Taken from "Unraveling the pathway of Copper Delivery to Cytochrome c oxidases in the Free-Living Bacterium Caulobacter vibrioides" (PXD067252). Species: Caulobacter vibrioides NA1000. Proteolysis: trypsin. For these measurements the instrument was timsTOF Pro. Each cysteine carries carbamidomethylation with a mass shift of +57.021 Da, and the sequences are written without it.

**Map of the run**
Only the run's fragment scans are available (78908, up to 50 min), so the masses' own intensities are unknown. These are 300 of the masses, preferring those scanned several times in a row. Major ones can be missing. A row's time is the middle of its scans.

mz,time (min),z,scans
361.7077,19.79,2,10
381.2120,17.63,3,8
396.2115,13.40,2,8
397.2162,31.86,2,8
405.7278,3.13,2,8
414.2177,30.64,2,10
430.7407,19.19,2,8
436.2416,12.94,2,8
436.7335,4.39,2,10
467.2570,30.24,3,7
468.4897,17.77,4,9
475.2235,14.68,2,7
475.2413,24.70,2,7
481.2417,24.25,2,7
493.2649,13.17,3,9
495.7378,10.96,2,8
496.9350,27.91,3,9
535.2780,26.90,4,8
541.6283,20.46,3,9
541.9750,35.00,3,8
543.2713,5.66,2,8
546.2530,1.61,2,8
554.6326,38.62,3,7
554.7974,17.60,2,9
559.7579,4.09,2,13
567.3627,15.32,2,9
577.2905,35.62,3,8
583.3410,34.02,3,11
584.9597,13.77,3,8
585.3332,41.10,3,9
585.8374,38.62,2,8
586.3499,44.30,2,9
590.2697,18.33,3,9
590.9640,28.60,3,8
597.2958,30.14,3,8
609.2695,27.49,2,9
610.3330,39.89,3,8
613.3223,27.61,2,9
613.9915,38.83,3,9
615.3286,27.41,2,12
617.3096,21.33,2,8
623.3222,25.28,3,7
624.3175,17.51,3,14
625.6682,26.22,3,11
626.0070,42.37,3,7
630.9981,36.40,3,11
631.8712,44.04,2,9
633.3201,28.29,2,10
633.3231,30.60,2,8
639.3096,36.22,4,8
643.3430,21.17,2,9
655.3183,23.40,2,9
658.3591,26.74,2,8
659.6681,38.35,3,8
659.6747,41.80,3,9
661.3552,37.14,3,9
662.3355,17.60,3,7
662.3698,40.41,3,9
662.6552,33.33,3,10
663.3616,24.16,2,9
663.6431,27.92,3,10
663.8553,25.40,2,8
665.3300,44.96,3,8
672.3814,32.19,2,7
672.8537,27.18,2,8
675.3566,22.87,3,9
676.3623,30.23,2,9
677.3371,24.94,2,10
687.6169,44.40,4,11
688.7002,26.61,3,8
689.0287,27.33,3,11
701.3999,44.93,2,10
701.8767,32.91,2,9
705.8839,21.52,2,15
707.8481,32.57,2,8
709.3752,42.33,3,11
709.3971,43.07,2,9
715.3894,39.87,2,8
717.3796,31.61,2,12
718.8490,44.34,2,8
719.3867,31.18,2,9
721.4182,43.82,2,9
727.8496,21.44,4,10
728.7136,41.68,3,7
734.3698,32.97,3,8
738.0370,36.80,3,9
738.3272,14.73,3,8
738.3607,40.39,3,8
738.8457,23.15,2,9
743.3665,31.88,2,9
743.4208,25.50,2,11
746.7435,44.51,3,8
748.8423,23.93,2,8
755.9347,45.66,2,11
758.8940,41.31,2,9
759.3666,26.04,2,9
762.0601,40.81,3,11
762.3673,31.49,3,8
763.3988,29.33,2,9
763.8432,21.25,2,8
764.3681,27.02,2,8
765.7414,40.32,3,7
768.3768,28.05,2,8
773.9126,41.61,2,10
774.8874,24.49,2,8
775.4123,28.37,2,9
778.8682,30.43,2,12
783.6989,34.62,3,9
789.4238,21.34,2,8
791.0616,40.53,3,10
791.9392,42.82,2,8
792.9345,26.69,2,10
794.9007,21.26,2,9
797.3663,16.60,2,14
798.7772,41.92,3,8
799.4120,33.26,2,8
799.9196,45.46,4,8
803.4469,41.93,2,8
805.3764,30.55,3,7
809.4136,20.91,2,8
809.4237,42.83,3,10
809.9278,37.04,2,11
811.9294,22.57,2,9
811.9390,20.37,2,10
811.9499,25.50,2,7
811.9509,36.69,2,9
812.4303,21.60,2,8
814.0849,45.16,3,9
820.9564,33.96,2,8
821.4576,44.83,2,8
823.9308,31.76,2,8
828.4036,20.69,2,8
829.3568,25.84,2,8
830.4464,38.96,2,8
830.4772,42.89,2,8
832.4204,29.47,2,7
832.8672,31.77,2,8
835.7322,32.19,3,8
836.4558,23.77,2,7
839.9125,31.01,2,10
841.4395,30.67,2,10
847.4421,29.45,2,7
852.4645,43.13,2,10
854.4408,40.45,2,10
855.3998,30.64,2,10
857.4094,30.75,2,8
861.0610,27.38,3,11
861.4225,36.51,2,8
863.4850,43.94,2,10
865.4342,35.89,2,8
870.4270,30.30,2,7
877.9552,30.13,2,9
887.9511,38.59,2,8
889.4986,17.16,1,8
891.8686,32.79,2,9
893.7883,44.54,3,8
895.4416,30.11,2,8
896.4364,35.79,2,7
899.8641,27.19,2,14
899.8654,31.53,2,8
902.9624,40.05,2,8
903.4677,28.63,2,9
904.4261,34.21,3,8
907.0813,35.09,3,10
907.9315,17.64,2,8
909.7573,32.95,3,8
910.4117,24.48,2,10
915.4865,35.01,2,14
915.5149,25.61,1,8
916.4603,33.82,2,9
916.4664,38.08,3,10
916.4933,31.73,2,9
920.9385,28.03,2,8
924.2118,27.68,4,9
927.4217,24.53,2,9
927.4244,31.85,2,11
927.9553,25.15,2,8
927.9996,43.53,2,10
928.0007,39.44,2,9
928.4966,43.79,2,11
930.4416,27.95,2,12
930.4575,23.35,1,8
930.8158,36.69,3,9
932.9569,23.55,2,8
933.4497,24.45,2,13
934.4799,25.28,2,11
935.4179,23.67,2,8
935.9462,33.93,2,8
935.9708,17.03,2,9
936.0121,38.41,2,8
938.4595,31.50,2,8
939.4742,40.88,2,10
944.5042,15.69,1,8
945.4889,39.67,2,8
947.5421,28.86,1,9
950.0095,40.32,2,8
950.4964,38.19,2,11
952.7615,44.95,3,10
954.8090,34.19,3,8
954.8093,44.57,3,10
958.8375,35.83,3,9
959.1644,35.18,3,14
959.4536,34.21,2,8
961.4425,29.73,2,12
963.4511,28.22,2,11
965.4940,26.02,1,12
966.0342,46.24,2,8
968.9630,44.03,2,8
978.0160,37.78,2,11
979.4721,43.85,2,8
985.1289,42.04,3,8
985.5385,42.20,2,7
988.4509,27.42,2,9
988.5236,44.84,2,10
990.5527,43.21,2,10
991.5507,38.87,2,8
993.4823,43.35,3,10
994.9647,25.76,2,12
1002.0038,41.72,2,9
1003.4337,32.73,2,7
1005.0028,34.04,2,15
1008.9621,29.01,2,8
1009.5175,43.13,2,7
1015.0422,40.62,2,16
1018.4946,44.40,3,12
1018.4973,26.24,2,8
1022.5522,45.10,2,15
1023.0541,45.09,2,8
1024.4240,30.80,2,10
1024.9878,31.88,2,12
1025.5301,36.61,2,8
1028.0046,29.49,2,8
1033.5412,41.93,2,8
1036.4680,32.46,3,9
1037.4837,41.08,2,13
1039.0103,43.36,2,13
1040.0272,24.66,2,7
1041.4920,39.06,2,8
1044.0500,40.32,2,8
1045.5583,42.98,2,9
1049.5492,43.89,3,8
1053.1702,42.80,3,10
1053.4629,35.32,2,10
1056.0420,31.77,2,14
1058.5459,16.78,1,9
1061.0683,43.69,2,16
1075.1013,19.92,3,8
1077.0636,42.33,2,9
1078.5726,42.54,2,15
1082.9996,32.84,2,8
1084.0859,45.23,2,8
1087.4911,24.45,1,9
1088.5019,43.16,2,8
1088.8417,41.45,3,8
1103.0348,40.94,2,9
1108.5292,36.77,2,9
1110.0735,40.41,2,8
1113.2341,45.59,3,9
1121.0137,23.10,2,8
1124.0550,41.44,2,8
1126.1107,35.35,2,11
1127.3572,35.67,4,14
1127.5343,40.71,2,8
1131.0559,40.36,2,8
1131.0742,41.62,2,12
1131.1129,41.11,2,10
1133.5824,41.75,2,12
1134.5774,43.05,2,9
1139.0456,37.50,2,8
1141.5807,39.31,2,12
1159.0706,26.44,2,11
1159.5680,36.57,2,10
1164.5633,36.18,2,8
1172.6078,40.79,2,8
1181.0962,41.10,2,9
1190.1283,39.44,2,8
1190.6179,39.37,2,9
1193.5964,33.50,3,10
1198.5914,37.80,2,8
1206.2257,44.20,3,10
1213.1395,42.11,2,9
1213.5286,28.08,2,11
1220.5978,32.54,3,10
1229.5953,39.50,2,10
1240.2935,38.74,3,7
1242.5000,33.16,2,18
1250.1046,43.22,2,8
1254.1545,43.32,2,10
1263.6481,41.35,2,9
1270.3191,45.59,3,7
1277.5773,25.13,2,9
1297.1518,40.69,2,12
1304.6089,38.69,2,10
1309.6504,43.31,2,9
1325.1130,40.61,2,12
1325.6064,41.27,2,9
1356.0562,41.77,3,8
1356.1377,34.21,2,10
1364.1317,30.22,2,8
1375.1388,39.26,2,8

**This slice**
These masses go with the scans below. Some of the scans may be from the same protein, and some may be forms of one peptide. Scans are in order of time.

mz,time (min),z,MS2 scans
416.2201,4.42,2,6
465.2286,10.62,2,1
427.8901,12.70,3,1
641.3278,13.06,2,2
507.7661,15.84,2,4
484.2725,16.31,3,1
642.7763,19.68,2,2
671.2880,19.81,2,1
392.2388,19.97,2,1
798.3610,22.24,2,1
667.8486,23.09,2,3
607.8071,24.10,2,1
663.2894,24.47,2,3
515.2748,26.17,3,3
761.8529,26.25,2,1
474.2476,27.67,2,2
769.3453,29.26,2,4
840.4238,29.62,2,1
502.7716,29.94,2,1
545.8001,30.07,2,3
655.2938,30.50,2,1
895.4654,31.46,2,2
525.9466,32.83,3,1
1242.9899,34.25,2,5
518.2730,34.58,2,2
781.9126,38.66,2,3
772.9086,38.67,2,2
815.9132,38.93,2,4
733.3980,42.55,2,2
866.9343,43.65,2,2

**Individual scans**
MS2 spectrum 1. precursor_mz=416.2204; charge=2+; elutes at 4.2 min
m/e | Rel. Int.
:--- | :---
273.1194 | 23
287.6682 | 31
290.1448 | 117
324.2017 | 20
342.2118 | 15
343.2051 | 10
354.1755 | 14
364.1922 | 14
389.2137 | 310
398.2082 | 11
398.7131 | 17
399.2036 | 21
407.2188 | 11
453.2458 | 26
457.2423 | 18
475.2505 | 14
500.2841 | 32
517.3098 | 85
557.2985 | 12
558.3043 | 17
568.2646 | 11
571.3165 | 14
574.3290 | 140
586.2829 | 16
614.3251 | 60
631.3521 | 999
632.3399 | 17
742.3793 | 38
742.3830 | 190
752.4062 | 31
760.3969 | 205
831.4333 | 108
Matched peaks: 290.1448 [y2], 389.2137 [y3], 517.3098 [y4], 574.3290 [y5], 287.6682 [y5^2], 631.3521 [y6], 760.3969 [y7], 273.1194 [y2-17], 500.2841 [y4-17], 557.2985 [y5-17], 614.3251 [y6-17], 742.3830 [y7-18], 831.4333 [precursor], 342.2118 [GGKV internal]
Ranked matches: {"AEGGKVDR": "confident, 99%"}
Protein: Large ribosomal subunit protein bL9 (rplI, B8GVN4)

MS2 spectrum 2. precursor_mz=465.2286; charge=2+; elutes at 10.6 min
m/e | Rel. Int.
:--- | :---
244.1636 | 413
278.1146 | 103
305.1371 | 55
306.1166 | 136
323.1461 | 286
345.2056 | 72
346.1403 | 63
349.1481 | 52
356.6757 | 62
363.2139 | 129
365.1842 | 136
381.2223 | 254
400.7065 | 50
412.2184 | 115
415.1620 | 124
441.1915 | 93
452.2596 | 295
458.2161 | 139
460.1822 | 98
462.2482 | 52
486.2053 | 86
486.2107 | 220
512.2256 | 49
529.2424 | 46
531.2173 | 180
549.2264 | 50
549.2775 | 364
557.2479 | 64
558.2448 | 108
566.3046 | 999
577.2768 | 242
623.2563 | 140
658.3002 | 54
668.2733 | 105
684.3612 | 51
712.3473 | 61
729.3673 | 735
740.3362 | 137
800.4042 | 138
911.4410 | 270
Matched peaks: 244.1636 [y2], 381.2223 [y3], 452.2596 [y4], 566.3046 [y5], 729.3673 [y6], 365.1842 [y6^2], 800.4042 [y7], 400.7065 [y7^2], 549.2264 [b5], 363.2139 [y3-18], 549.2775 [y5-17], 712.3473 [y6-17], 356.6757 [y6-17^2], 346.1403 [b3-18], 460.1822 [b4-18], 531.2173 [b5-18], 668.2733 [b6-18], 278.1146 [YN internal], 323.1461 [NAH internal], 349.1481 [AYN internal], 486.2053 [YNAH internal]
Ranked matches: {"EAYNAHPK": "confident, 99%"}
Protein: NAD/NADH-dependent eicosanoid dehydrogenase (CCNA_02095, A0A0H3C864)

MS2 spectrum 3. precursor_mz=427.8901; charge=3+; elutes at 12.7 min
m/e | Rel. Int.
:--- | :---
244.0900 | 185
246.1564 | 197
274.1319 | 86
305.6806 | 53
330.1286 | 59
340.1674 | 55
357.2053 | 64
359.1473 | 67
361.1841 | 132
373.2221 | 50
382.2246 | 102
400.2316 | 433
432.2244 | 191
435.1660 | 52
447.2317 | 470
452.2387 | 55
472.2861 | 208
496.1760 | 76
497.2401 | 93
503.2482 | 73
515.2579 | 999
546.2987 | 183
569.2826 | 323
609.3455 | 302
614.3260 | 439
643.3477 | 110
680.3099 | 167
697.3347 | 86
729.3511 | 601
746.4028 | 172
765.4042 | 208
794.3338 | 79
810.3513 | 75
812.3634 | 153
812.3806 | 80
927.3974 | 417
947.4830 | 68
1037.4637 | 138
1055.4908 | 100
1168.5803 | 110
Matched peaks: 246.1564 [y2], 361.1841 [y3], 432.2244 [y4], 569.2826 [y5], 697.3347 [y6], 812.3634 [y7], 927.3974 [y8], 1055.4908 [y9], 1168.5803 [y10], 680.3099 [y6-17], 340.1674 [y6-18^2], 1037.4637 [y9-18], 452.2387 [b8-18^2]
Ranked matches: {"LLKDDQHADAR": "confident, 99%"}
Protein: Two-component receiver domain protein (CCNA_03395, A0A0H3CD58)

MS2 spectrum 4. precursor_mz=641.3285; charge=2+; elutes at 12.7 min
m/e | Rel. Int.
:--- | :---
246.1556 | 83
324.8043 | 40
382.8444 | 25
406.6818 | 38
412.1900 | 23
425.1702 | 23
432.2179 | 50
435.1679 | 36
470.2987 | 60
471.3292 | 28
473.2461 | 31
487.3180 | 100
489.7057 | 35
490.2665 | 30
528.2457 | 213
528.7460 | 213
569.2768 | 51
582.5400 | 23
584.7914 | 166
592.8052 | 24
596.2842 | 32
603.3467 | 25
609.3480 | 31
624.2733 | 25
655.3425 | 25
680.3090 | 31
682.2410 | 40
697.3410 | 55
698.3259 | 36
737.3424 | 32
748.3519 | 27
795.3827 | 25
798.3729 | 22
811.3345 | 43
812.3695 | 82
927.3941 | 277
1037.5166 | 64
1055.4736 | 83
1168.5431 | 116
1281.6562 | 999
The same neutral mass as scan 3, in a different charge state and at about the same time. Shared peaks include scan 3's y2, y4, y5, y6, y7, y8 and y9.
Matched peaks: 246.1556 [y2], 432.2179 [y4], 569.2768 [y5], 697.3410 [y6], 812.3695 [y7], 406.6818 [y7^2], 927.3941 [y8], 1055.4736 [y9], 528.2457 [y9^2], 584.7914 [y10^2], 470.2987 [b4], 680.3090 [y6-17], 1281.6562 [precursor], 528.7460 [y9^2 M+1]
Ranked matches: {"LLKDDQHADAR": "confident, 99%"}
Protein: Two-component receiver domain protein (CCNA_03395, A0A0H3CD58)

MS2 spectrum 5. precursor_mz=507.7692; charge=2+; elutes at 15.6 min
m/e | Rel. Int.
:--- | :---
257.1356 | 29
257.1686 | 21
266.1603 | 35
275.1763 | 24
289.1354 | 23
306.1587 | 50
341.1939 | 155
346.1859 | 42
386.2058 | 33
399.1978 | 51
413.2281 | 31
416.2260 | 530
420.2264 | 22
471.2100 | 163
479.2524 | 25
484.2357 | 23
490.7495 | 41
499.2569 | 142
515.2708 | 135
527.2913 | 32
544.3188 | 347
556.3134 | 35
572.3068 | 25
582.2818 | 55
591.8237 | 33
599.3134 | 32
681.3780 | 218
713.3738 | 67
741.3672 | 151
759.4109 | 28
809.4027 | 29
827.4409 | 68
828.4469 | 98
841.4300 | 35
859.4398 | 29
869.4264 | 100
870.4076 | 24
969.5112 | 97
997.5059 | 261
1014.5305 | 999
Matched peaks: 416.2260 [y4], 544.3188 [y5], 681.3780 [y6], 341.1939 [y6^2], 828.4469 [y7], 471.2100 [b3], 599.3134 [b4], 399.1978 [y4-17], 527.2913 [y5-17], 582.2818 [b4-17], 306.1587 [a2], 499.2569 [precursor-17^2], 1014.5305 [precursor], 266.1603 [HK internal], 413.2281 [FHK internal]
Ranked matches: {"WFHKPSGR": "confident, 99%"}
Protein: GT1-family glycosyltransferase (CCNA_03455, A0A0H3CEZ7)

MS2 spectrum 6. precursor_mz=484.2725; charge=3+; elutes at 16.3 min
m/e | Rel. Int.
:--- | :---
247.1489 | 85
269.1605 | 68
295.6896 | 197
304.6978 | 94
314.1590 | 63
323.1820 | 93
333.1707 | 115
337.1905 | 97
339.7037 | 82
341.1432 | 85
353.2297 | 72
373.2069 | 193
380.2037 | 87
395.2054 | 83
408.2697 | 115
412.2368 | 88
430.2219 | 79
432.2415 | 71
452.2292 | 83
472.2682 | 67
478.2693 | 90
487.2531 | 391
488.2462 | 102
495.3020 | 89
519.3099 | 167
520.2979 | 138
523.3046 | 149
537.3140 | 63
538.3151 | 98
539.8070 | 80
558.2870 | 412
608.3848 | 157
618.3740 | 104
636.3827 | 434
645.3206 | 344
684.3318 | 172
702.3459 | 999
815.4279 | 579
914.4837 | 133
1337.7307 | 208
Matched peaks: 373.2069 [y3], 430.2219 [y4], 487.2531 [y5], 558.2870 [y6], 645.3206 [y7], 702.3459 [y8], 815.4279 [y9], 914.4837 [y10], 1337.7307 [y14], 537.3140 [b5], 269.1605 [b5^2], 636.3827 [b6], 539.8070 [b12^2], 314.1590 [y7-18^2], 684.3318 [y8-18], 519.3099 [b5-18], 520.2979 [b5-17], 618.3740 [b6-18], 608.3848 [a6], 478.2693 [precursor-18^3], 323.1820 [KGH internal], 341.1432 [GGPE internal], 395.2054 [GHTV internal]
Ranked matches: {"LKGHTVIGSAGGPEK": "confident, 99%"}
Protein: NAD/NADH-dependent eicosanoid dehydrogenase (CCNA_02095, A0A0H3C864)

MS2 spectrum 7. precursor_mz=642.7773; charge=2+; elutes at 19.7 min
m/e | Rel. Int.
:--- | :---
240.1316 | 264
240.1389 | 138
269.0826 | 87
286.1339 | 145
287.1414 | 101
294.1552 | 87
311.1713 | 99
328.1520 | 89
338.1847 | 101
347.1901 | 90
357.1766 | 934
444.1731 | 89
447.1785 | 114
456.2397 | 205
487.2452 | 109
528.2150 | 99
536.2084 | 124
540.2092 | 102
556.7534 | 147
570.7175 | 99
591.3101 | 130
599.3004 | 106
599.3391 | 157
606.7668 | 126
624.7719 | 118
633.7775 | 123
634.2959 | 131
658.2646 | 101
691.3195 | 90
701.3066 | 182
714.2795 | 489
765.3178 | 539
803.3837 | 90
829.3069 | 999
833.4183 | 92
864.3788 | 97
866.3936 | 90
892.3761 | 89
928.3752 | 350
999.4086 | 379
Matched peaks: 528.2150 [y4], 714.2795 [y6], 829.3069 [y7], 928.3752 [y8], 999.4086 [y9], 556.7534 [y10^2], 357.1766 [b4], 864.3788 [y8-64]
Ranked matches: {"GDIAVDDASM(ox)M(ox)K": "confident, 99%"}
Protein: NADH-quinone oxidoreductase subunit K (nuoK, B8GWU1)

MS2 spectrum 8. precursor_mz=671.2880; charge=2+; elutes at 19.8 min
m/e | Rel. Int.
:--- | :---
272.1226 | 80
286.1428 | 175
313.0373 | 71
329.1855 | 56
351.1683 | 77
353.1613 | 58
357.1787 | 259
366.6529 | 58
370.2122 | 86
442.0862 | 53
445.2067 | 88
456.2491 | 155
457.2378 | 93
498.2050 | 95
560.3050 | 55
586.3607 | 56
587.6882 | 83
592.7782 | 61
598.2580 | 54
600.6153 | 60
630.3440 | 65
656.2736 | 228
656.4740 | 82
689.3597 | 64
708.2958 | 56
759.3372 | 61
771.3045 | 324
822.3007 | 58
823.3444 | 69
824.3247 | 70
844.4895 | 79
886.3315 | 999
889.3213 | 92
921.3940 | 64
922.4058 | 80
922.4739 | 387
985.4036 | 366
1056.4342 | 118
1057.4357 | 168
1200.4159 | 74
Relative to scan 7, the neutral mass is about 57.02 Da heavier. Shared peaks include scan 7's b4. Shifted by that mass: that scan's y6 to 771.3045 (y7 here), y7 to 886.3315 (y8 here), y8 to 985.4036 (y9 here), y9 to 1056.4342 (y10 here).
Matched peaks: 351.1683 [y3], 498.2050 [y4], 656.2736 [y6], 771.3045 [y7], 886.3315 [y8], 985.4036 [y9], 1056.4342 [y10], 286.1428 [b3], 357.1787 [b4], 456.2491 [b5], 329.1855 [a4]
Ranked matches: {"GDIAVDDASM(ox)M(ox)KG": "confident, 99%"}
Protein: NADH-quinone oxidoreductase subunit K (nuoK, B8GWU1)

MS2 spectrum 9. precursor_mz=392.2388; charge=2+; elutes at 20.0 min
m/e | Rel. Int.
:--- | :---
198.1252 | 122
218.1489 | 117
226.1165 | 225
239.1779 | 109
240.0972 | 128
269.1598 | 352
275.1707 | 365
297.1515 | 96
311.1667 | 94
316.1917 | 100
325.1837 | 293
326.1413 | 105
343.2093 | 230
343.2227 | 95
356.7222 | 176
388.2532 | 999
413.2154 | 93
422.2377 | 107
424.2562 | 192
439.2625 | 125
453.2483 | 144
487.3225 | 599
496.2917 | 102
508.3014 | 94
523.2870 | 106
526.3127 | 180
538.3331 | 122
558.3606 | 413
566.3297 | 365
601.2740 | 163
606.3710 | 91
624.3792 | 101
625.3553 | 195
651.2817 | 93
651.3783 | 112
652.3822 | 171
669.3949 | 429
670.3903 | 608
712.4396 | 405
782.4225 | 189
Matched peaks: 218.1489 [y2], 275.1707 [y3], 388.2532 [y4], 487.3225 [y5], 558.3606 [y6], 712.4396 [y8], 356.7222 [y8^2], 226.1165 [b3], 297.1515 [b4], 566.3297 [b7], 624.3792 [y7-17], 198.1252 [a3], 269.1598 [a4], 538.3331 [a7], 325.1837 [AT(-h2o)AV internal]
Ranked matches: {"AAT(-h2o)AVLGAK": "fairly confident, 90%"}
Protein: Zinc protease (CCNA_03509, A0A0H3CBS2)

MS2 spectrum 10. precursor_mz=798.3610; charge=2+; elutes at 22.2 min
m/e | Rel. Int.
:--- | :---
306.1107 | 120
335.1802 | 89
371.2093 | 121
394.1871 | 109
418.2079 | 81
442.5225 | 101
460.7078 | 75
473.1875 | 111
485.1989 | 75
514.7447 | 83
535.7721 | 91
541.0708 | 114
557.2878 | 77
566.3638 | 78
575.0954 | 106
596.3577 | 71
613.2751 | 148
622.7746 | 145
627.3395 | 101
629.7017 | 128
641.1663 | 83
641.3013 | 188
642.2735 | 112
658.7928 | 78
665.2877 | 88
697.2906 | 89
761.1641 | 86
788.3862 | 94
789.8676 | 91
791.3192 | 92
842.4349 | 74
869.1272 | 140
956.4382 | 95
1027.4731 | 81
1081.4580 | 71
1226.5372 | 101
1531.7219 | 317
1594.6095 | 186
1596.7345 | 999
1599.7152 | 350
Matched peaks: 335.1802 [y3], 485.1989 [y9^2], 956.4382 [b9], 1027.4731 [b10], 622.7746 [b12-17^2]
Ranked matches: {"NRGDIAVDDASM(ox)MKG": "leaning, 65%", "NRGDIAVDDASMM(ox)KG": "doubtful, 25%"}
Protein: NADH-quinone oxidoreductase subunit K (nuoK, B8GWU1)

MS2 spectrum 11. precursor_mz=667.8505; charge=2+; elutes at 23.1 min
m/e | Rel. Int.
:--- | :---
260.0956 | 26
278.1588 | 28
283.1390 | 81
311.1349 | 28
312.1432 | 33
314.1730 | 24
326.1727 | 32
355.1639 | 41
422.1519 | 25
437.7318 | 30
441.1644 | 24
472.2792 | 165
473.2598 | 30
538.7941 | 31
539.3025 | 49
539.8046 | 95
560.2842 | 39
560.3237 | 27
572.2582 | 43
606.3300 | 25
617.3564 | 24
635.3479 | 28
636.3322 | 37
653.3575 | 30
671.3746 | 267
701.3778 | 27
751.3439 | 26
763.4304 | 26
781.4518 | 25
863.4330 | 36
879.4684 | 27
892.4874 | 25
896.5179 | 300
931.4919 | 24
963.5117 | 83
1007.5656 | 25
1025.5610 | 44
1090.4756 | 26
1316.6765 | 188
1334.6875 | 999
Matched peaks: 472.2792 [y4], 635.3479 [y5], 763.4304 [y6], 892.4874 [y7], 963.5117 [y8], 538.7941 [y9^2], 572.2582 [b5], 437.7318 [y7-18^2], 473.2598 [y8-18^2], 1334.6875 [precursor]
Ranked matches: {"EELAEKYPEVK": "fairly confident, 90%"}
Protein: GT1-family glycosyltransferase (CCNA_03455, A0A0H3CEZ7)

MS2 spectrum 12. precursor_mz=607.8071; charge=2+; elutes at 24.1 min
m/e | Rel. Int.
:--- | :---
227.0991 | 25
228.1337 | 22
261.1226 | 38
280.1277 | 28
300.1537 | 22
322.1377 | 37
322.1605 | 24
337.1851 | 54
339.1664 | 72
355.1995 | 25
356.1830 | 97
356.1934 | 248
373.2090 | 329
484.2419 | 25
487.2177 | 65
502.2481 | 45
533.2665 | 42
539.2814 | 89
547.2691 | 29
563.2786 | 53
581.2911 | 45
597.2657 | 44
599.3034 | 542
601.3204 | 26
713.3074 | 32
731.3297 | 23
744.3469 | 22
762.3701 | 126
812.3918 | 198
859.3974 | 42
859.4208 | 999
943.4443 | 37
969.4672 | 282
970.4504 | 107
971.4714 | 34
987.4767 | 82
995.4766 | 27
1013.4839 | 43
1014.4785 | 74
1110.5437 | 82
Matched peaks: 373.2090 [y3], 502.2481 [y4], 599.3034 [y5], 300.1537 [y5^2], 762.3701 [y6], 859.4208 [y7], 987.4767 [y8], 228.1337 [b2], 356.1934 [b3], 355.1995 [y3-18], 356.1830 [y3-17], 484.2419 [y4-18], 581.2911 [y5-18], 744.3469 [y6-18], 969.4672 [y8-18], 970.4504 [y8-17], 339.1664 [b3-17], 261.1226 [PY internal], 487.2177 [PYPE internal]
Ranked matches: {"NLQPYPEPEK": "confident, 99%"}
Protein: GT1-family glycosyltransferase (CCNA_03455, A0A0H3CEZ7)

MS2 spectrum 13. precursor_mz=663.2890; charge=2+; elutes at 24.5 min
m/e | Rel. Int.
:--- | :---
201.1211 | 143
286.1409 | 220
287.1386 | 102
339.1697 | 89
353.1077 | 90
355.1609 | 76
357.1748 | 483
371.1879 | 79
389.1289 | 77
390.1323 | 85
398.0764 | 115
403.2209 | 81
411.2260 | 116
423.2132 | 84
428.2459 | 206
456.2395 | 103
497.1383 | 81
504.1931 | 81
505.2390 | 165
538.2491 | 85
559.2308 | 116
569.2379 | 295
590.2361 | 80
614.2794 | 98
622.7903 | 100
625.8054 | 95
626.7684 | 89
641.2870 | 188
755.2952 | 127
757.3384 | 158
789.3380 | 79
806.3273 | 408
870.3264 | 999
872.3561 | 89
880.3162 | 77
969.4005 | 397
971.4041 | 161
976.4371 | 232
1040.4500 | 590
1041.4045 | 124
Relative to scan 8, the neutral mass is about 16.00 Da lighter. The peaks in common include that scan's b3, b4 and b5. Shifted by that mass: scan 8's y7 to 755.2952, y8 to 870.3264, y9 to 969.4005, y10 to 1040.4500.
Matched peaks: 569.2379 [y5], 755.2952 [y7], 870.3264 [y8], 969.4005 [y9], 1040.4500 [y10], 286.1409 [b3], 357.1748 [b4], 456.2395 [b5], 757.3384 [b8], 505.2390 [y5-64], 806.3273 [y8-64], 976.4371 [y10-64], 339.1697 [b4-18], 428.2459 [a5], 389.1289 [DDAS internal]
Ranked matches: {"GDIAVDDASM(ox)MKG": "tentative, 50%", "GDIAVDDASMM(ox)KG": "doubtful, 35%"}
Protein: NADH-quinone oxidoreductase subunit K (nuoK, B8GWU1)

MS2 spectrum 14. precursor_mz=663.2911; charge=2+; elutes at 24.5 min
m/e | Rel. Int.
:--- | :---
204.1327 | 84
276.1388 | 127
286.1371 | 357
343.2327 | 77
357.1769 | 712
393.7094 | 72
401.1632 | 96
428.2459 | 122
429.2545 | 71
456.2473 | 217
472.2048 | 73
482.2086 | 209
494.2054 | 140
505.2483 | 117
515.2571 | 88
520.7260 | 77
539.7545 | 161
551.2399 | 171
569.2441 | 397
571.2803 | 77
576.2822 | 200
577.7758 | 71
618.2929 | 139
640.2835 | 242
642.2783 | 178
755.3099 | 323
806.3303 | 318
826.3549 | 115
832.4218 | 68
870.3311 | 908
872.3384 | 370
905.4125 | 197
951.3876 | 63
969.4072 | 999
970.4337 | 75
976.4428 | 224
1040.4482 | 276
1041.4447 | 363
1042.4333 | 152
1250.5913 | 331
Relative to scan 8, the neutral mass is about 15.99 Da lighter. Recurring here: that scan's b3, b4 and b5. Moved by the same mass: scan 8's y4 to 482.2086, y6 to 640.2835, y7 to 755.3099, y8 to 870.3311, y9 to 969.4072.
Matched peaks: 204.1327 [y2], 482.2086 [y4], 569.2441 [y5], 640.2835 [y6], 755.3099 [y7], 870.3311 [y8], 969.4072 [y9], 1040.4482 [y10], 520.7260 [y10^2], 286.1371 [b3], 357.1769 [b4], 456.2473 [b5], 571.2803 [b6], 505.2483 [y5-64], 551.2399 [y5-18], 576.2822 [y6-64], 905.4125 [y9-64], 951.3876 [y9-18], 976.4428 [y10-64], 826.3549 [b9-18], 276.1388 [M(ox)K internal]
Ranked matches: {"GDIAVDDASMM(ox)KG": "leaning, 65%", "GDIAVDDASM(ox)MKG": "doubtful, 30%"}
Protein: NADH-quinone oxidoreductase subunit K (nuoK, B8GWU1)

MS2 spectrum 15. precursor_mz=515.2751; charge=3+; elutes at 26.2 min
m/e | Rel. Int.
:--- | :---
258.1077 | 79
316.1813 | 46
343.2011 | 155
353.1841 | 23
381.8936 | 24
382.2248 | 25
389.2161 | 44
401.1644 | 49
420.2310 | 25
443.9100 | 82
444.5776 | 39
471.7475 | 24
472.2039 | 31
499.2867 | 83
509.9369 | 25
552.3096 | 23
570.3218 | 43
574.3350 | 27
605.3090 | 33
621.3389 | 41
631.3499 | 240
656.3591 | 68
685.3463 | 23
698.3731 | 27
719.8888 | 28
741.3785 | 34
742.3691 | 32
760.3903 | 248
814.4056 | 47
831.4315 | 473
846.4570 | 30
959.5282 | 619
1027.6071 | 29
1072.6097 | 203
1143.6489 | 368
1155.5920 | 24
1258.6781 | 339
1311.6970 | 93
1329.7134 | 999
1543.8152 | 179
Compared with scan 1, the neutral mass is about 712.38 Da heavier. Shared peaks include scan 1's y3, y5, y6 and y7.
Matched peaks: 389.2161 [y3], 574.3350 [y5], 631.3499 [y6], 316.1813 [y6^2], 760.3903 [y7], 831.4315 [y8], 959.5282 [y9], 1072.6097 [y10], 1143.6489 [y11], 1258.6781 [y12], 420.2310 [y12^3], 1329.7134 [y13], 443.9100 [y13^3], 401.1644 [b4], 472.2039 [b5], 1155.5920 [b12], 685.3463 [b14^2], 814.4056 [y8-17], 471.7475 [y9-17^2], 621.3389 [y12-17^2], 1311.6970 [y13-18], 656.3591 [y13-18^2], 1543.8152 [precursor], 258.1077 [ADA internal]
Ranked matches: {"DVADAIKAEGGKVDR": "confident, 99%"}
Protein: Large ribosomal subunit protein bL9 (rplI, B8GVN4)

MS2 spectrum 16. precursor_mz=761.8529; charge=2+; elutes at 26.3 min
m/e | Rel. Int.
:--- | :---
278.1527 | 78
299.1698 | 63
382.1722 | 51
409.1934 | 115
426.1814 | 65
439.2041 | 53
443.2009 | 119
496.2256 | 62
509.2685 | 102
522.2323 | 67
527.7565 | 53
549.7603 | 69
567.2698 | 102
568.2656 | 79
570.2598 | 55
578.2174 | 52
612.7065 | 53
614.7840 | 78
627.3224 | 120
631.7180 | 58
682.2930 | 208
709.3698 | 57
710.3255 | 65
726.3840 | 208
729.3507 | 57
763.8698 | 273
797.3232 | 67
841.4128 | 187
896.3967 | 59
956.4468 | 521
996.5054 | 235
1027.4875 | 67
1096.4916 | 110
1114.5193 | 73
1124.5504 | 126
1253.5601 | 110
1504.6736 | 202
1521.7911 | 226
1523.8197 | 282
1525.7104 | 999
Matched peaks: 278.1527 [y2], 409.1934 [y3], 496.2256 [y4], 567.2698 [y5], 682.2930 [y6], 797.3232 [y7], 896.3967 [y8], 443.2009 [b4], 627.3224 [b6], 726.3840 [b7], 841.4128 [b8], 956.4468 [b9], 1027.4875 [b10], 1114.5193 [b11], 426.1814 [b4-17], 709.3698 [b7-17], 1096.4916 [b11-18]
Ranked matches: {"NRGDIAVDDASMMK": "confident, 99%"}
Protein: NADH-quinone oxidoreductase subunit K (nuoK, B8GWU1)

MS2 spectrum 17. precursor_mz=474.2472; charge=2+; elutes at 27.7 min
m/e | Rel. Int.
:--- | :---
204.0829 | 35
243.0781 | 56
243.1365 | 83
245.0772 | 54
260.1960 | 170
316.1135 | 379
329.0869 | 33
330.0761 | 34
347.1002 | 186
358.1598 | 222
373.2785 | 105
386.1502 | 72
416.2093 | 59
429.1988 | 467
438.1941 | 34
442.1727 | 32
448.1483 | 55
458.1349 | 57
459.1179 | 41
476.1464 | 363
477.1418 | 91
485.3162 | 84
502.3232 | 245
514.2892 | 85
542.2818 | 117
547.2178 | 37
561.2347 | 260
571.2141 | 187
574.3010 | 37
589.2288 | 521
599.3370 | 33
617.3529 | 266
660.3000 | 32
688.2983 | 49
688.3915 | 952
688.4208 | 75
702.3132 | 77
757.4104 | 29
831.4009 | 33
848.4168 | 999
Matched peaks: 260.1960 [y2], 373.2785 [y3], 502.3232 [y4], 617.3529 [y5], 688.3915 [y6], 848.4168 [y7], 688.2983 [b6], 599.3370 [y5-18], 831.4009 [y7-17], 660.3000 [a6], 245.0772 [DE internal], 316.1135 [ADE internal], 347.1002 [CAD internal], 358.1598 [DEL internal], 429.1988 [ADEL internal], 476.1464 [CADE internal]
Ranked matches: {"VCADELIK": "tentative, 50%", "VCADELLK": "tentative, 50%"}
Protein: Zinc protease (CCNA_03509, A0A0H3CBS2)

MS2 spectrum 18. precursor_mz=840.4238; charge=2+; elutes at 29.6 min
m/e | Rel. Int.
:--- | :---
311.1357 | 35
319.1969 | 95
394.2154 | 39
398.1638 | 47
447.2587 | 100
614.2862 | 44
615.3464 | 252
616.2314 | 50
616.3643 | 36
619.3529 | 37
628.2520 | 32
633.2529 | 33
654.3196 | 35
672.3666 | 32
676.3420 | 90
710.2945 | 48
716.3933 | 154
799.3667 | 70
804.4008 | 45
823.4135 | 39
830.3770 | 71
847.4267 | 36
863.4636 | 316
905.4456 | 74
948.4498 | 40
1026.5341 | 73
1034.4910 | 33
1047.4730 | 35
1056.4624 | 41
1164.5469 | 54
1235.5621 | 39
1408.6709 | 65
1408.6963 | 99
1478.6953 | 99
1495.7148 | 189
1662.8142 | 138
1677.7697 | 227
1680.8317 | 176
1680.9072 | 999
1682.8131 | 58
Matched peaks: 319.1969 [y3], 447.2587 [y4], 615.3464 [y6], 716.3933 [y7], 863.4636 [y8], 1026.5341 [y9], 676.3420 [y12^2], 1408.6963 [y13], 1495.7148 [y14], 654.3196 [b7], 1478.6953 [y14-17], 799.3667 [b8-18], 1047.4730 [b10-18]
Ranked matches: {"IASGPNNYFTPAQTAK": "confident, 99%"}
Protein: Imidazolonepropionase-related amidohydrolase (CCNA_00302, A0A0H3C5L3)

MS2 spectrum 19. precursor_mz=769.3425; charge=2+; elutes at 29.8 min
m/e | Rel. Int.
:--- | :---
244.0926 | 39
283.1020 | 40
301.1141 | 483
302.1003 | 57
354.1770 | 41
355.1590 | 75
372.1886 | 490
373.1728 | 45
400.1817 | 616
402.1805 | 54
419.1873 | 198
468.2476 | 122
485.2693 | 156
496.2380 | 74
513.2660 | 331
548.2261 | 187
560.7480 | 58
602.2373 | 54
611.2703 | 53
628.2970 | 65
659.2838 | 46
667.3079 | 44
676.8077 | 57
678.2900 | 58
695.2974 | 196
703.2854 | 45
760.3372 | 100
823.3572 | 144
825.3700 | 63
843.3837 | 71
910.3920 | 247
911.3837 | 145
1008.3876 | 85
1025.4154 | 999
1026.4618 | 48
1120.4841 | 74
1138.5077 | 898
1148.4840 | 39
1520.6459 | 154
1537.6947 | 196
Matched peaks: 419.1873 [y3], 548.2261 [y4], 695.2974 [y5], 823.3572 [y6], 910.3920 [y7], 1025.4154 [y8], 1138.5077 [y9], 301.1141 [b3], 400.1817 [b4], 513.2660 [b5], 628.2970 [b6], 843.3837 [b8], 1008.3876 [y8-17], 1120.4841 [y9-18], 560.7480 [y9-18^2], 667.3079 [y11-18^2], 283.1020 [b3-18], 496.2380 [b5-17], 611.2703 [b6-17], 825.3700 [b8-18], 372.1886 [a4], 485.2693 [a5], 760.3372 [precursor-18^2], 244.0926 [EN internal]
Ranked matches: {"GENVIN(deam)SQFEEDR": "confident, 99%"}
Protein: Large ribosomal subunit protein bL9 (rplI, B8GVN4)

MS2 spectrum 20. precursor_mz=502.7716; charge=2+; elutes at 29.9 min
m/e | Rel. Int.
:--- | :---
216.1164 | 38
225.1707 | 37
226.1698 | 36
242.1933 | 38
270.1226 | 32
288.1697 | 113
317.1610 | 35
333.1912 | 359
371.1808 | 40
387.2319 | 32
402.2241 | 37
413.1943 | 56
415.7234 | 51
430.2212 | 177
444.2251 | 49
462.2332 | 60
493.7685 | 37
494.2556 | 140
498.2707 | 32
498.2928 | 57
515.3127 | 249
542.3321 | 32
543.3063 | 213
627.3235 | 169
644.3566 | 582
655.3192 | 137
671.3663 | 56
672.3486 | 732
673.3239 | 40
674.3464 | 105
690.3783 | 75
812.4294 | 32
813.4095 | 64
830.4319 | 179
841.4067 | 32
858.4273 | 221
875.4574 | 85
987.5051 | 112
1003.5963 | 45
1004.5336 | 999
Matched peaks: 333.1912 [y2], 462.2332 [y3], 430.2212 [b3], 543.3063 [b4], 672.3486 [b5], 858.4273 [b6], 444.2251 [y3-18], 413.1943 [b3-17], 655.3192 [b5-17], 841.4067 [b6-17], 402.2241 [a3], 515.3127 [a4], 644.3566 [a5], 830.4319 [a6], 493.7685 [precursor-18^2], 494.2556 [precursor-17^2], 1004.5336 [precursor]
Ranked matches: {"RICLEWK": "fairly confident, 95%"}
Protein: GT1-family glycosyltransferase (CCNA_03455, A0A0H3CEZ7)

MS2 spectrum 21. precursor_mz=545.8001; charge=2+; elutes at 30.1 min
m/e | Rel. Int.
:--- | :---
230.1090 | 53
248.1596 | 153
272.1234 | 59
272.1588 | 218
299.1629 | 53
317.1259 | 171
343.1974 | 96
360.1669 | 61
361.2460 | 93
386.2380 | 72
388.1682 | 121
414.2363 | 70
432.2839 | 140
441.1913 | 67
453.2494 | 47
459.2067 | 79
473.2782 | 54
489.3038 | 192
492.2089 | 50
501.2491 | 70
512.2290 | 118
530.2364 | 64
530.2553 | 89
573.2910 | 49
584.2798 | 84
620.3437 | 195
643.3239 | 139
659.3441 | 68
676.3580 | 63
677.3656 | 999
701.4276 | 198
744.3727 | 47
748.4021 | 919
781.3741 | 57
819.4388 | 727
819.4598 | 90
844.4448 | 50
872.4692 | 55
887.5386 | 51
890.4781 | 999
Matched peaks: 248.1596 [y2], 361.2460 [y3], 432.2839 [y4], 489.3038 [y5], 620.3437 [y6], 677.3656 [y7], 748.4021 [y8], 819.4388 [y9], 890.4781 [y10], 272.1588 [b3], 343.1974 [b4], 414.2363 [b5], 872.4692 [y10-18], 453.2494 [b6-18], 386.2380 [a5], 317.1259 [AGMG internal]
Ranked matches: {"SLAAAGMGAITK": "confident, 99%"}
Protein: NAD/NADH-dependent eicosanoid dehydrogenase (CCNA_02095, A0A0H3C864)

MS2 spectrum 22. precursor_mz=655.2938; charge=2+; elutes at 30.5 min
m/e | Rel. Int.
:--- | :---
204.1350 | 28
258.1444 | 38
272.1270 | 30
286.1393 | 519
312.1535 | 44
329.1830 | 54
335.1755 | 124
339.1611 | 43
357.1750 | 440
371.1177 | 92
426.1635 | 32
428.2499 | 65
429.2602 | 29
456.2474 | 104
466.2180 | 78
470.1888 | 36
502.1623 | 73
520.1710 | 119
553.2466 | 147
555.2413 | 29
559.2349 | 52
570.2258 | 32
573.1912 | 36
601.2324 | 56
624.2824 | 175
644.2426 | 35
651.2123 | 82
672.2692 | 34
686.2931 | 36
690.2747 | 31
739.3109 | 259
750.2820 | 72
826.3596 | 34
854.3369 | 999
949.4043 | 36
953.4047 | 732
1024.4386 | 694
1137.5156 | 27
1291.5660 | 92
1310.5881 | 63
Relative to scan 8, the neutral mass is about 31.99 Da lighter. Shared peaks include that scan's b3, b4 and b5. Shifted by that mass: scan 8's y4 to 466.2180, y6 to 624.2824, y7 to 739.3109, y8 to 854.3369, y9 to 953.4047.
Matched peaks: 204.1350 [y2], 335.1755 [y3], 466.2180 [y4], 553.2466 [y5], 624.2824 [y6], 739.3109 [y7], 854.3369 [y8], 953.4047 [y9], 1024.4386 [y10], 1137.5156 [y11], 286.1393 [b3], 357.1750 [b4], 456.2474 [b5], 686.2931 [b7], 339.1611 [b4-18], 826.3596 [b9-18], 258.1444 [a3], 329.1830 [a4], 428.2499 [a5]
Ranked matches: {"GDIAVDDASMMKG": "confident, 99%"}
Protein: NADH-quinone oxidoreductase subunit K (nuoK, B8GWU1)

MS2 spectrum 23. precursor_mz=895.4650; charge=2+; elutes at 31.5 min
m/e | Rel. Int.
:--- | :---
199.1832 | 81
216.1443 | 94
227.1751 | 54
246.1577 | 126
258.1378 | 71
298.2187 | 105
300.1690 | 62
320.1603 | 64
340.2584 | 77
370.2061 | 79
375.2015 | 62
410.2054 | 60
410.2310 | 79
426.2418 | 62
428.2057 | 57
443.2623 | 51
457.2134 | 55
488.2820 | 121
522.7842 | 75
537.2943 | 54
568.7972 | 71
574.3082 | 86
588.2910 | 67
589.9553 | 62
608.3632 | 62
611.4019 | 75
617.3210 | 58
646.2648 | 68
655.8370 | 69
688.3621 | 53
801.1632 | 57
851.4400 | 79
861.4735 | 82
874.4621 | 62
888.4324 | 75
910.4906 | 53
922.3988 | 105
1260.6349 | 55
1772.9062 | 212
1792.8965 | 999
Matched peaks: 246.1577 [y2], 375.2015 [y3], 488.2820 [y4], 617.3210 [y5], 688.3621 [y6], 370.2061 [b4], 851.4400 [y15-17^2]
Ranked matches: {"ANLATFEAQRAEIEAR": "fairly confident, 90%"}
Protein: Large ribosomal subunit protein bL9 (rplI, B8GVN4)

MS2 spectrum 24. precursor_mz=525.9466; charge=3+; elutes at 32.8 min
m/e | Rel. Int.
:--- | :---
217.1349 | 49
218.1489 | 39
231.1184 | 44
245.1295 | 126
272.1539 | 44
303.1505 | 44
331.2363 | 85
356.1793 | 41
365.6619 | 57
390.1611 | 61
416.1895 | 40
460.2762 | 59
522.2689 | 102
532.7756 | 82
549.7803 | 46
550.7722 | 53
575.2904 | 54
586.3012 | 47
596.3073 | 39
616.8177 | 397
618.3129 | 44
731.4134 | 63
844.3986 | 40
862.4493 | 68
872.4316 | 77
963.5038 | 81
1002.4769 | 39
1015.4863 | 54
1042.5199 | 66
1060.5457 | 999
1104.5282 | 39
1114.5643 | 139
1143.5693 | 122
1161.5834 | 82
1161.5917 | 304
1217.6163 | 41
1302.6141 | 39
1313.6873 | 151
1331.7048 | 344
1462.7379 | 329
Matched peaks: 218.1489 [y2], 331.2363 [y3], 460.2762 [y4], 731.4134 [y6], 862.4493 [y7], 963.5038 [y8], 1060.5457 [y9], 1161.5917 [y10], 616.8177 [y11^2], 1331.7048 [y12], 1462.7379 [y13], 245.1295 [b2], 1042.5199 [y9-18], 522.2689 [y9-17^2], 1143.5693 [y10-18], 1313.6873 [y12-18], 549.7803 [b10-18^2], 217.1349 [a2], 231.1184 [MV internal]
Ranked matches: {"LMVATPTMRDELAK": "confident, 99%"}
Protein: GT1-family glycosyltransferase (CCNA_03455, A0A0H3CEZ7)

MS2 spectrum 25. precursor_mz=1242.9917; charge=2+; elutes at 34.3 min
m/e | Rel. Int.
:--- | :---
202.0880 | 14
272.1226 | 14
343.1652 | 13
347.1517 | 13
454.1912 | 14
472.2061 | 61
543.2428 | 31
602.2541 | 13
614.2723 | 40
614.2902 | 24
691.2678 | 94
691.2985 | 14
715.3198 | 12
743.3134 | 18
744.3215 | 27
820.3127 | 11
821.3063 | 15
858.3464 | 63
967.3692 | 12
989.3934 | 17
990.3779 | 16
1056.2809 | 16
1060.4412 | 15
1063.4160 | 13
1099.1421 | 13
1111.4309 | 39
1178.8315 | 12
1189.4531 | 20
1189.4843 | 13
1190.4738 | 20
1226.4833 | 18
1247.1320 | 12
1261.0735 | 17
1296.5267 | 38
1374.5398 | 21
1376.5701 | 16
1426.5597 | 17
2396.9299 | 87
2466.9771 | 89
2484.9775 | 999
Matched peaks: 691.2678 [y6], 820.3127 [y7], 967.3692 [y8], 1111.4309 [y10], 1296.5267 [y13], 272.1226 [b3], 343.1652 [b4], 472.2061 [b5], 543.2428 [b6], 614.2723 [b7], 743.3134 [b8], 858.3464 [b9], 989.3934 [b10], 1060.4412 [b11], 1189.4531 [b12], 1374.5398 [b15], 1063.4160 [y21-17^2], 2396.9299 [y24-17], 454.1912 [b5-18], 715.3198 [a8], 2484.9775 [precursor]
Ranked matches: {"AAEAEAAQ(deam)DMAEGGAGSFEGDHYEA": "confident, 98%"}
Protein: Large ribosomal subunit protein bL9 (rplI, B8GVN4)

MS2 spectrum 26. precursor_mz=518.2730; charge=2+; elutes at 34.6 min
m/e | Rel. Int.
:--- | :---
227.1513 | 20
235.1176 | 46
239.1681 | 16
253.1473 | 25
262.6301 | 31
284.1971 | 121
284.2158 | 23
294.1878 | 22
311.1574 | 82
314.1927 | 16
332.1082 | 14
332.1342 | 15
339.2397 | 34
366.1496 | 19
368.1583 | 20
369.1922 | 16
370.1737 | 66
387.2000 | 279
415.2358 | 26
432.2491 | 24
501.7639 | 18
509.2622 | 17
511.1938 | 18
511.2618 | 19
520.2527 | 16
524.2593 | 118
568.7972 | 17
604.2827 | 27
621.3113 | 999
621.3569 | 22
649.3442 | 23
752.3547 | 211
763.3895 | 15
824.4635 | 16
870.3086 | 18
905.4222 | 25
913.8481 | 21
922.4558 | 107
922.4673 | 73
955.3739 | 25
Against scan 24, the neutral mass is about 540.29 Da lighter. Shifted by that mass: that scan's y9 to 520.2527 (y4 here), y10 to 621.3113 (y5 here), y13 to 922.4558 (y8 here).
Matched peaks: 520.2527 [y4], 621.3113 [y5], 311.1574 [y5^2], 922.4558 [y8], 415.2358 [b4], 604.2827 [y5-17], 387.2000 [y7-18^2], 905.4222 [y8-17], 509.2622 [precursor-18^2]
Ranked matches: {"LMVATPTM(ox)R": "tentative, 50%"}
Protein: GT1-family glycosyltransferase (CCNA_03455, A0A0H3CEZ7), if the peptide is right

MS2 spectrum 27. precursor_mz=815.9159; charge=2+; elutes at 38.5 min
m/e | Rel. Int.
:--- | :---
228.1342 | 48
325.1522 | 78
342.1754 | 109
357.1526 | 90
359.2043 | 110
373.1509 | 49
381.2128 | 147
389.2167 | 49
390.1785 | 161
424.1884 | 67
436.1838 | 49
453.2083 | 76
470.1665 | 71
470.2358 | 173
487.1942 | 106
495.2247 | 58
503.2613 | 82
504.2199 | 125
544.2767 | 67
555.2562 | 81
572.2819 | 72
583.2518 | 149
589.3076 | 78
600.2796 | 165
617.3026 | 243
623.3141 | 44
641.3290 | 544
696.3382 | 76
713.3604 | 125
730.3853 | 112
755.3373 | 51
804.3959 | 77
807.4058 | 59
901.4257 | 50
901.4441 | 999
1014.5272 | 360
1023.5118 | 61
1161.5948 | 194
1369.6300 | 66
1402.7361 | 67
Matched peaks: none made
Ranked matches: no peptide assigned

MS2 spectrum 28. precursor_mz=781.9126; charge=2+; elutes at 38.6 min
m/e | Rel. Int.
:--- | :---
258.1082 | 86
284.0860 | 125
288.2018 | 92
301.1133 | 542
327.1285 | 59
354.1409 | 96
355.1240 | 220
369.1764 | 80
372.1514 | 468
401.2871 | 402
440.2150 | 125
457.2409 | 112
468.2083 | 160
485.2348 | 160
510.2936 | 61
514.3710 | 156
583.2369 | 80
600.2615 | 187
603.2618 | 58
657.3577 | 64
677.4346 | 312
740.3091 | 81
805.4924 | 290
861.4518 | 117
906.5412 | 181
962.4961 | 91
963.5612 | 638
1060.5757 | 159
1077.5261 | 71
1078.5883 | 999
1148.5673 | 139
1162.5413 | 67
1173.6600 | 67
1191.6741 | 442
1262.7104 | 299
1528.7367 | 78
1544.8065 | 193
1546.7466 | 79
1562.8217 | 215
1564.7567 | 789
Matched peaks: 288.2018 [y2], 401.2871 [y3], 514.3710 [y4], 677.4346 [y5], 805.4924 [y6], 906.5412 [y7], 963.5612 [y8], 1078.5883 [y9], 1191.6741 [y10], 1262.7104 [y11], 301.1133 [b3], 372.1514 [b4], 485.2348 [b5], 600.2615 [b6], 1162.5413 [b11], 1060.5757 [y9-18], 1173.6600 [y10-18], 284.0860 [b3-17], 354.1409 [b4-18], 355.1240 [b4-17], 468.2083 [b5-17], 583.2369 [b6-17], 457.2409 [a5], 1562.8217 [precursor], 258.1082 [GEA internal]
Ranked matches: {"NGEALDGTQYILIR": "confident, 99%"}
Protein: Large ribosomal subunit protein bL9 (rplI, B8GVN4)

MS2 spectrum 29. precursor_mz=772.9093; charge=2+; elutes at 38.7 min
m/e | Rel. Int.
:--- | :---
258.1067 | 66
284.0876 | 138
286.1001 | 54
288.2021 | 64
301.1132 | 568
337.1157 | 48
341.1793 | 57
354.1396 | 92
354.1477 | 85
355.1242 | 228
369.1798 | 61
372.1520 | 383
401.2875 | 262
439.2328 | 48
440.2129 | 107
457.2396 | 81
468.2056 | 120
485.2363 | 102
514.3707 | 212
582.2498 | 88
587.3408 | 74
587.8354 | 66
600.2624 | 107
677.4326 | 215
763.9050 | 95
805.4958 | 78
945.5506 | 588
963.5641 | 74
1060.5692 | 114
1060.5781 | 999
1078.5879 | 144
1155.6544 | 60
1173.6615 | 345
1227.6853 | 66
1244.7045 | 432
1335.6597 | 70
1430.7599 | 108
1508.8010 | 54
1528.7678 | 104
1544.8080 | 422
Compared with scan 28, this peptide measures about 18.01 Da lighter. The peaks in common include scan 28's b4, b5, b6, y2, y3, y4, y5 and y6. Moved by the same mass: scan 28's y8 to 945.5506, y9 to 1060.5781, y10 to 1173.6615, y11 to 1244.7045.
Matched peaks: 288.2021 [y2], 401.2875 [y3], 514.3707 [y4], 677.4326 [y5], 805.4958 [y6], 945.5506 [y8], 1060.5781 [y9], 1173.6615 [y10], 587.3408 [y10^2], 1244.7045 [y11], 1430.7599 [y13], 301.1132 [b3], 372.1520 [b4], 485.2363 [b5], 600.2624 [b6], 1155.6544 [y10-18], 1227.6853 [y11-17], 284.0876 [b3-17], 354.1396 [b4-18], 355.1242 [b4-17], 468.2056 [b5-17], 582.2498 [b6-18], 457.2396 [a5], 763.9050 [precursor-18^2], 1544.8080 [precursor], 258.1067 [GEA internal], 369.1798 [LDGT(-h2o) internal]
Ranked matches: {"NGEALDGT(-h2o)QYILIR": "fairly confident, 85%"}
Protein: Large ribosomal subunit protein bL9 (rplI, B8GVN4)

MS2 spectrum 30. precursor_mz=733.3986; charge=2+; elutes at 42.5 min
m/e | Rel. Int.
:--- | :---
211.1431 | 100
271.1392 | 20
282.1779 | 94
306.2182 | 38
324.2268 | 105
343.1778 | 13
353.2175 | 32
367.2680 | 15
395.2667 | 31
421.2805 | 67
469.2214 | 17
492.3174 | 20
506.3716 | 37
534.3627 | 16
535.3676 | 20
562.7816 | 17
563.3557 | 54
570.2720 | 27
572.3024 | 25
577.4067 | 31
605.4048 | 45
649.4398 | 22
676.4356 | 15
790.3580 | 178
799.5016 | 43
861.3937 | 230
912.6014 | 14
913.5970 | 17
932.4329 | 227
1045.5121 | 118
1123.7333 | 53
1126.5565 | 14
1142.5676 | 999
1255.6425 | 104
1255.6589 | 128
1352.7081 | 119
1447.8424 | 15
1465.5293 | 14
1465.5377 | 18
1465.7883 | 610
Matched peaks: 469.2214 [y3], 570.2720 [y4], 790.3580 [y6], 861.3937 [y7], 932.4329 [y8], 1045.5121 [y9], 1142.5676 [y10], 1255.6425 [y11], 1352.7081 [y12], 211.1431 [b2], 324.2268 [b3], 421.2805 [b4], 534.3627 [b5], 605.4048 [b6], 676.4356 [b7], 562.7816 [y10-18^2], 306.2182 [b3-18], 506.3716 [a5], 577.4067 [a6], 1465.7883 [precursor], 353.2175 [PLAA internal], 395.2667 [LPLA internal], 492.3174 [PLPLA internal], 563.3557 [PLPLAA internal]
Ranked matches: {"LPLPLAAGYTYMR": "confident, 99%"}
Protein: GT1-family glycosyltransferase (CCNA_03455, A0A0H3CEZ7)

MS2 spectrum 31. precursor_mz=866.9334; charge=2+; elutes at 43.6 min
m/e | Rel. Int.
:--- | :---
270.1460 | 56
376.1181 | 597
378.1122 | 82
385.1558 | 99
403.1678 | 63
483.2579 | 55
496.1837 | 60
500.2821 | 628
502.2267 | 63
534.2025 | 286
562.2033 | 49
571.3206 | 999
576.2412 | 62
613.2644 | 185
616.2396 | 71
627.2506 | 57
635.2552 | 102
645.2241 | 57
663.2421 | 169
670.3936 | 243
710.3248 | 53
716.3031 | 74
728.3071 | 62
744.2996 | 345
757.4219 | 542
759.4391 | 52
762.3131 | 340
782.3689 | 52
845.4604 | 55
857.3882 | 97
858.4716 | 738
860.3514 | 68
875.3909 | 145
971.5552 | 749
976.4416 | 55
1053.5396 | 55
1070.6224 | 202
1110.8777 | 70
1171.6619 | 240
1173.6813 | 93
Matched peaks: 500.2821 [y4], 571.3206 [y5], 670.3936 [y6], 757.4219 [y7], 858.4716 [y8], 971.5552 [y9], 1070.6224 [y10], 1171.6619 [y11], 376.1181 [b3], 562.2033 [b4], 663.2421 [b5], 762.3131 [b6], 875.3909 [b7], 976.4416 [b8], 483.2579 [y4-17], 645.2241 [b5-18], 744.2996 [b6-18], 857.3882 [b7-18], 534.2025 [a4], 635.2552 [a5], 502.2267 [DWTV internal]
Ranked matches: {"MEDWTVLTSVAPIDR": "confident, 99%"}
Protein: Segregation and condensation protein A (scpA, A0A0H3C8X5)

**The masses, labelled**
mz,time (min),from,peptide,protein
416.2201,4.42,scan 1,AEGGKVDR,rplI
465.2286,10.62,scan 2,EAYNAHPK,NAD/NADH-dependent eicosanoid dehydrogenase (A0A0H3C864)
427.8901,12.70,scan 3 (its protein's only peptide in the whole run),LLKDDQHADAR,Two-component receiver domain protein (A0A0H3CD58) (rests on one peptide)
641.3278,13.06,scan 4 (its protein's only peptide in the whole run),LLKDDQHADAR,Two-component receiver domain protein (A0A0H3CD58) (rests on one peptide)
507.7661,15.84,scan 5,WFHKPSGR,GT1-family glycosyltransferase (A0A0H3CEZ7)
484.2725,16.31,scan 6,LKGHTVIGSAGGPEK,NAD/NADH-dependent eicosanoid dehydrogenase (A0A0H3C864)
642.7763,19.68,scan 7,GDIAVDDASM(ox)M(ox)K,nuoK
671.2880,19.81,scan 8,GDIAVDDASM(ox)M(ox)KG,nuoK
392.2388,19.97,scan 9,AAT(-h2o)AVLGAK,Zinc protease (A0A0H3CBS2)
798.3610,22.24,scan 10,NRGDIAVDDASM(ox)MKG (site uncertain),nuoK
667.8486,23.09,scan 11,EELAEKYPEVK,GT1-family glycosyltransferase (A0A0H3CEZ7)
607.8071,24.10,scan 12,NLQPYPEPEK,GT1-family glycosyltransferase (A0A0H3CEZ7)
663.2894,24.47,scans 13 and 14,GDIAVDDASMM(ox)KG (site uncertain),nuoK
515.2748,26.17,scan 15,DVADAIKAEGGKVDR,rplI
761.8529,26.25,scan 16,NRGDIAVDDASMMK,nuoK
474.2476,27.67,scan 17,VCADELIK (I or L uncertain),Zinc protease (A0A0H3CBS2)
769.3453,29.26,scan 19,GENVIN(deam)SQFEEDR,rplI
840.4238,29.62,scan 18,IASGPNNYFTPAQTAK,Imidazolonepropionase-related amidohydrolase (A0A0H3C5L3)
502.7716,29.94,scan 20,RICLEWK,GT1-family glycosyltransferase (A0A0H3CEZ7)
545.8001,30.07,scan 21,SLAAAGMGAITK,NAD/NADH-dependent eicosanoid dehydrogenase (A0A0H3C864)
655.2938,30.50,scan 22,GDIAVDDASMMKG,nuoK
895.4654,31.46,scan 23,ANLATFEAQRAEIEAR,rplI
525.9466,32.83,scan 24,LMVATPTMRDELAK,GT1-family glycosyltransferase (A0A0H3CEZ7)
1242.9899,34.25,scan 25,AAEAEAAQ(deam)DMAEGGAGSFEGDHYEA,rplI
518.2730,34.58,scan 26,LMVATPTM(ox)R (uncertain),"GT1-family glycosyltransferase (A0A0H3CEZ7), if the peptide is right"
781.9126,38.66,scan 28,NGEALDGTQYILIR,rplI
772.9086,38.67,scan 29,NGEALDGT(-h2o)QYILIR,rplI
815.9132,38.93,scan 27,unlabelled,-
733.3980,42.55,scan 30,LPLPLAAGYTYMR,GT1-family glycosyltransferase (A0A0H3CEZ7)
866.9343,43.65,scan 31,MEDWTVLTSVAPIDR,scpA

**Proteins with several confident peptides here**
- Scans 1, 15, 19, 23, 25, 28 and 29: 6 peptides of Large ribosomal subunit protein bL9 (rplI, B8GVN4). These scans cover residues 42-57, 68-81, 97-111 and 157-194 of its 194 residues.
- Scans 2, 6 and 21: 3 peptides of NAD/NADH-dependent eicosanoid dehydrogenase (CCNA_02095, A0A0H3C864). These scans cover residues 100-119 and 176-190 of its 341 residues.
- Scans 5, 11, 12, 20, 24 and 30: 6 peptides of GT1-family glycosyltransferase (CCNA_03455, A0A0H3CEZ7). These scans cover residues 90-96, 115-149, 220-230 and 335-344 of its 363 residues. Scan 26 may belong here too.
- Scans 7, 8, 10, 13, 14, 16 and 22: 4 peptides of NADH-quinone oxidoreductase subunit K (nuoK, B8GWU1). These scans cover residues 87-101 of its 101 residues.
- Scans 9 and 17: 2 peptides of Zinc protease (CCNA_03509, A0A0H3CBS2). These scans cover residues 315-322 and 398-406 of its 423 residues.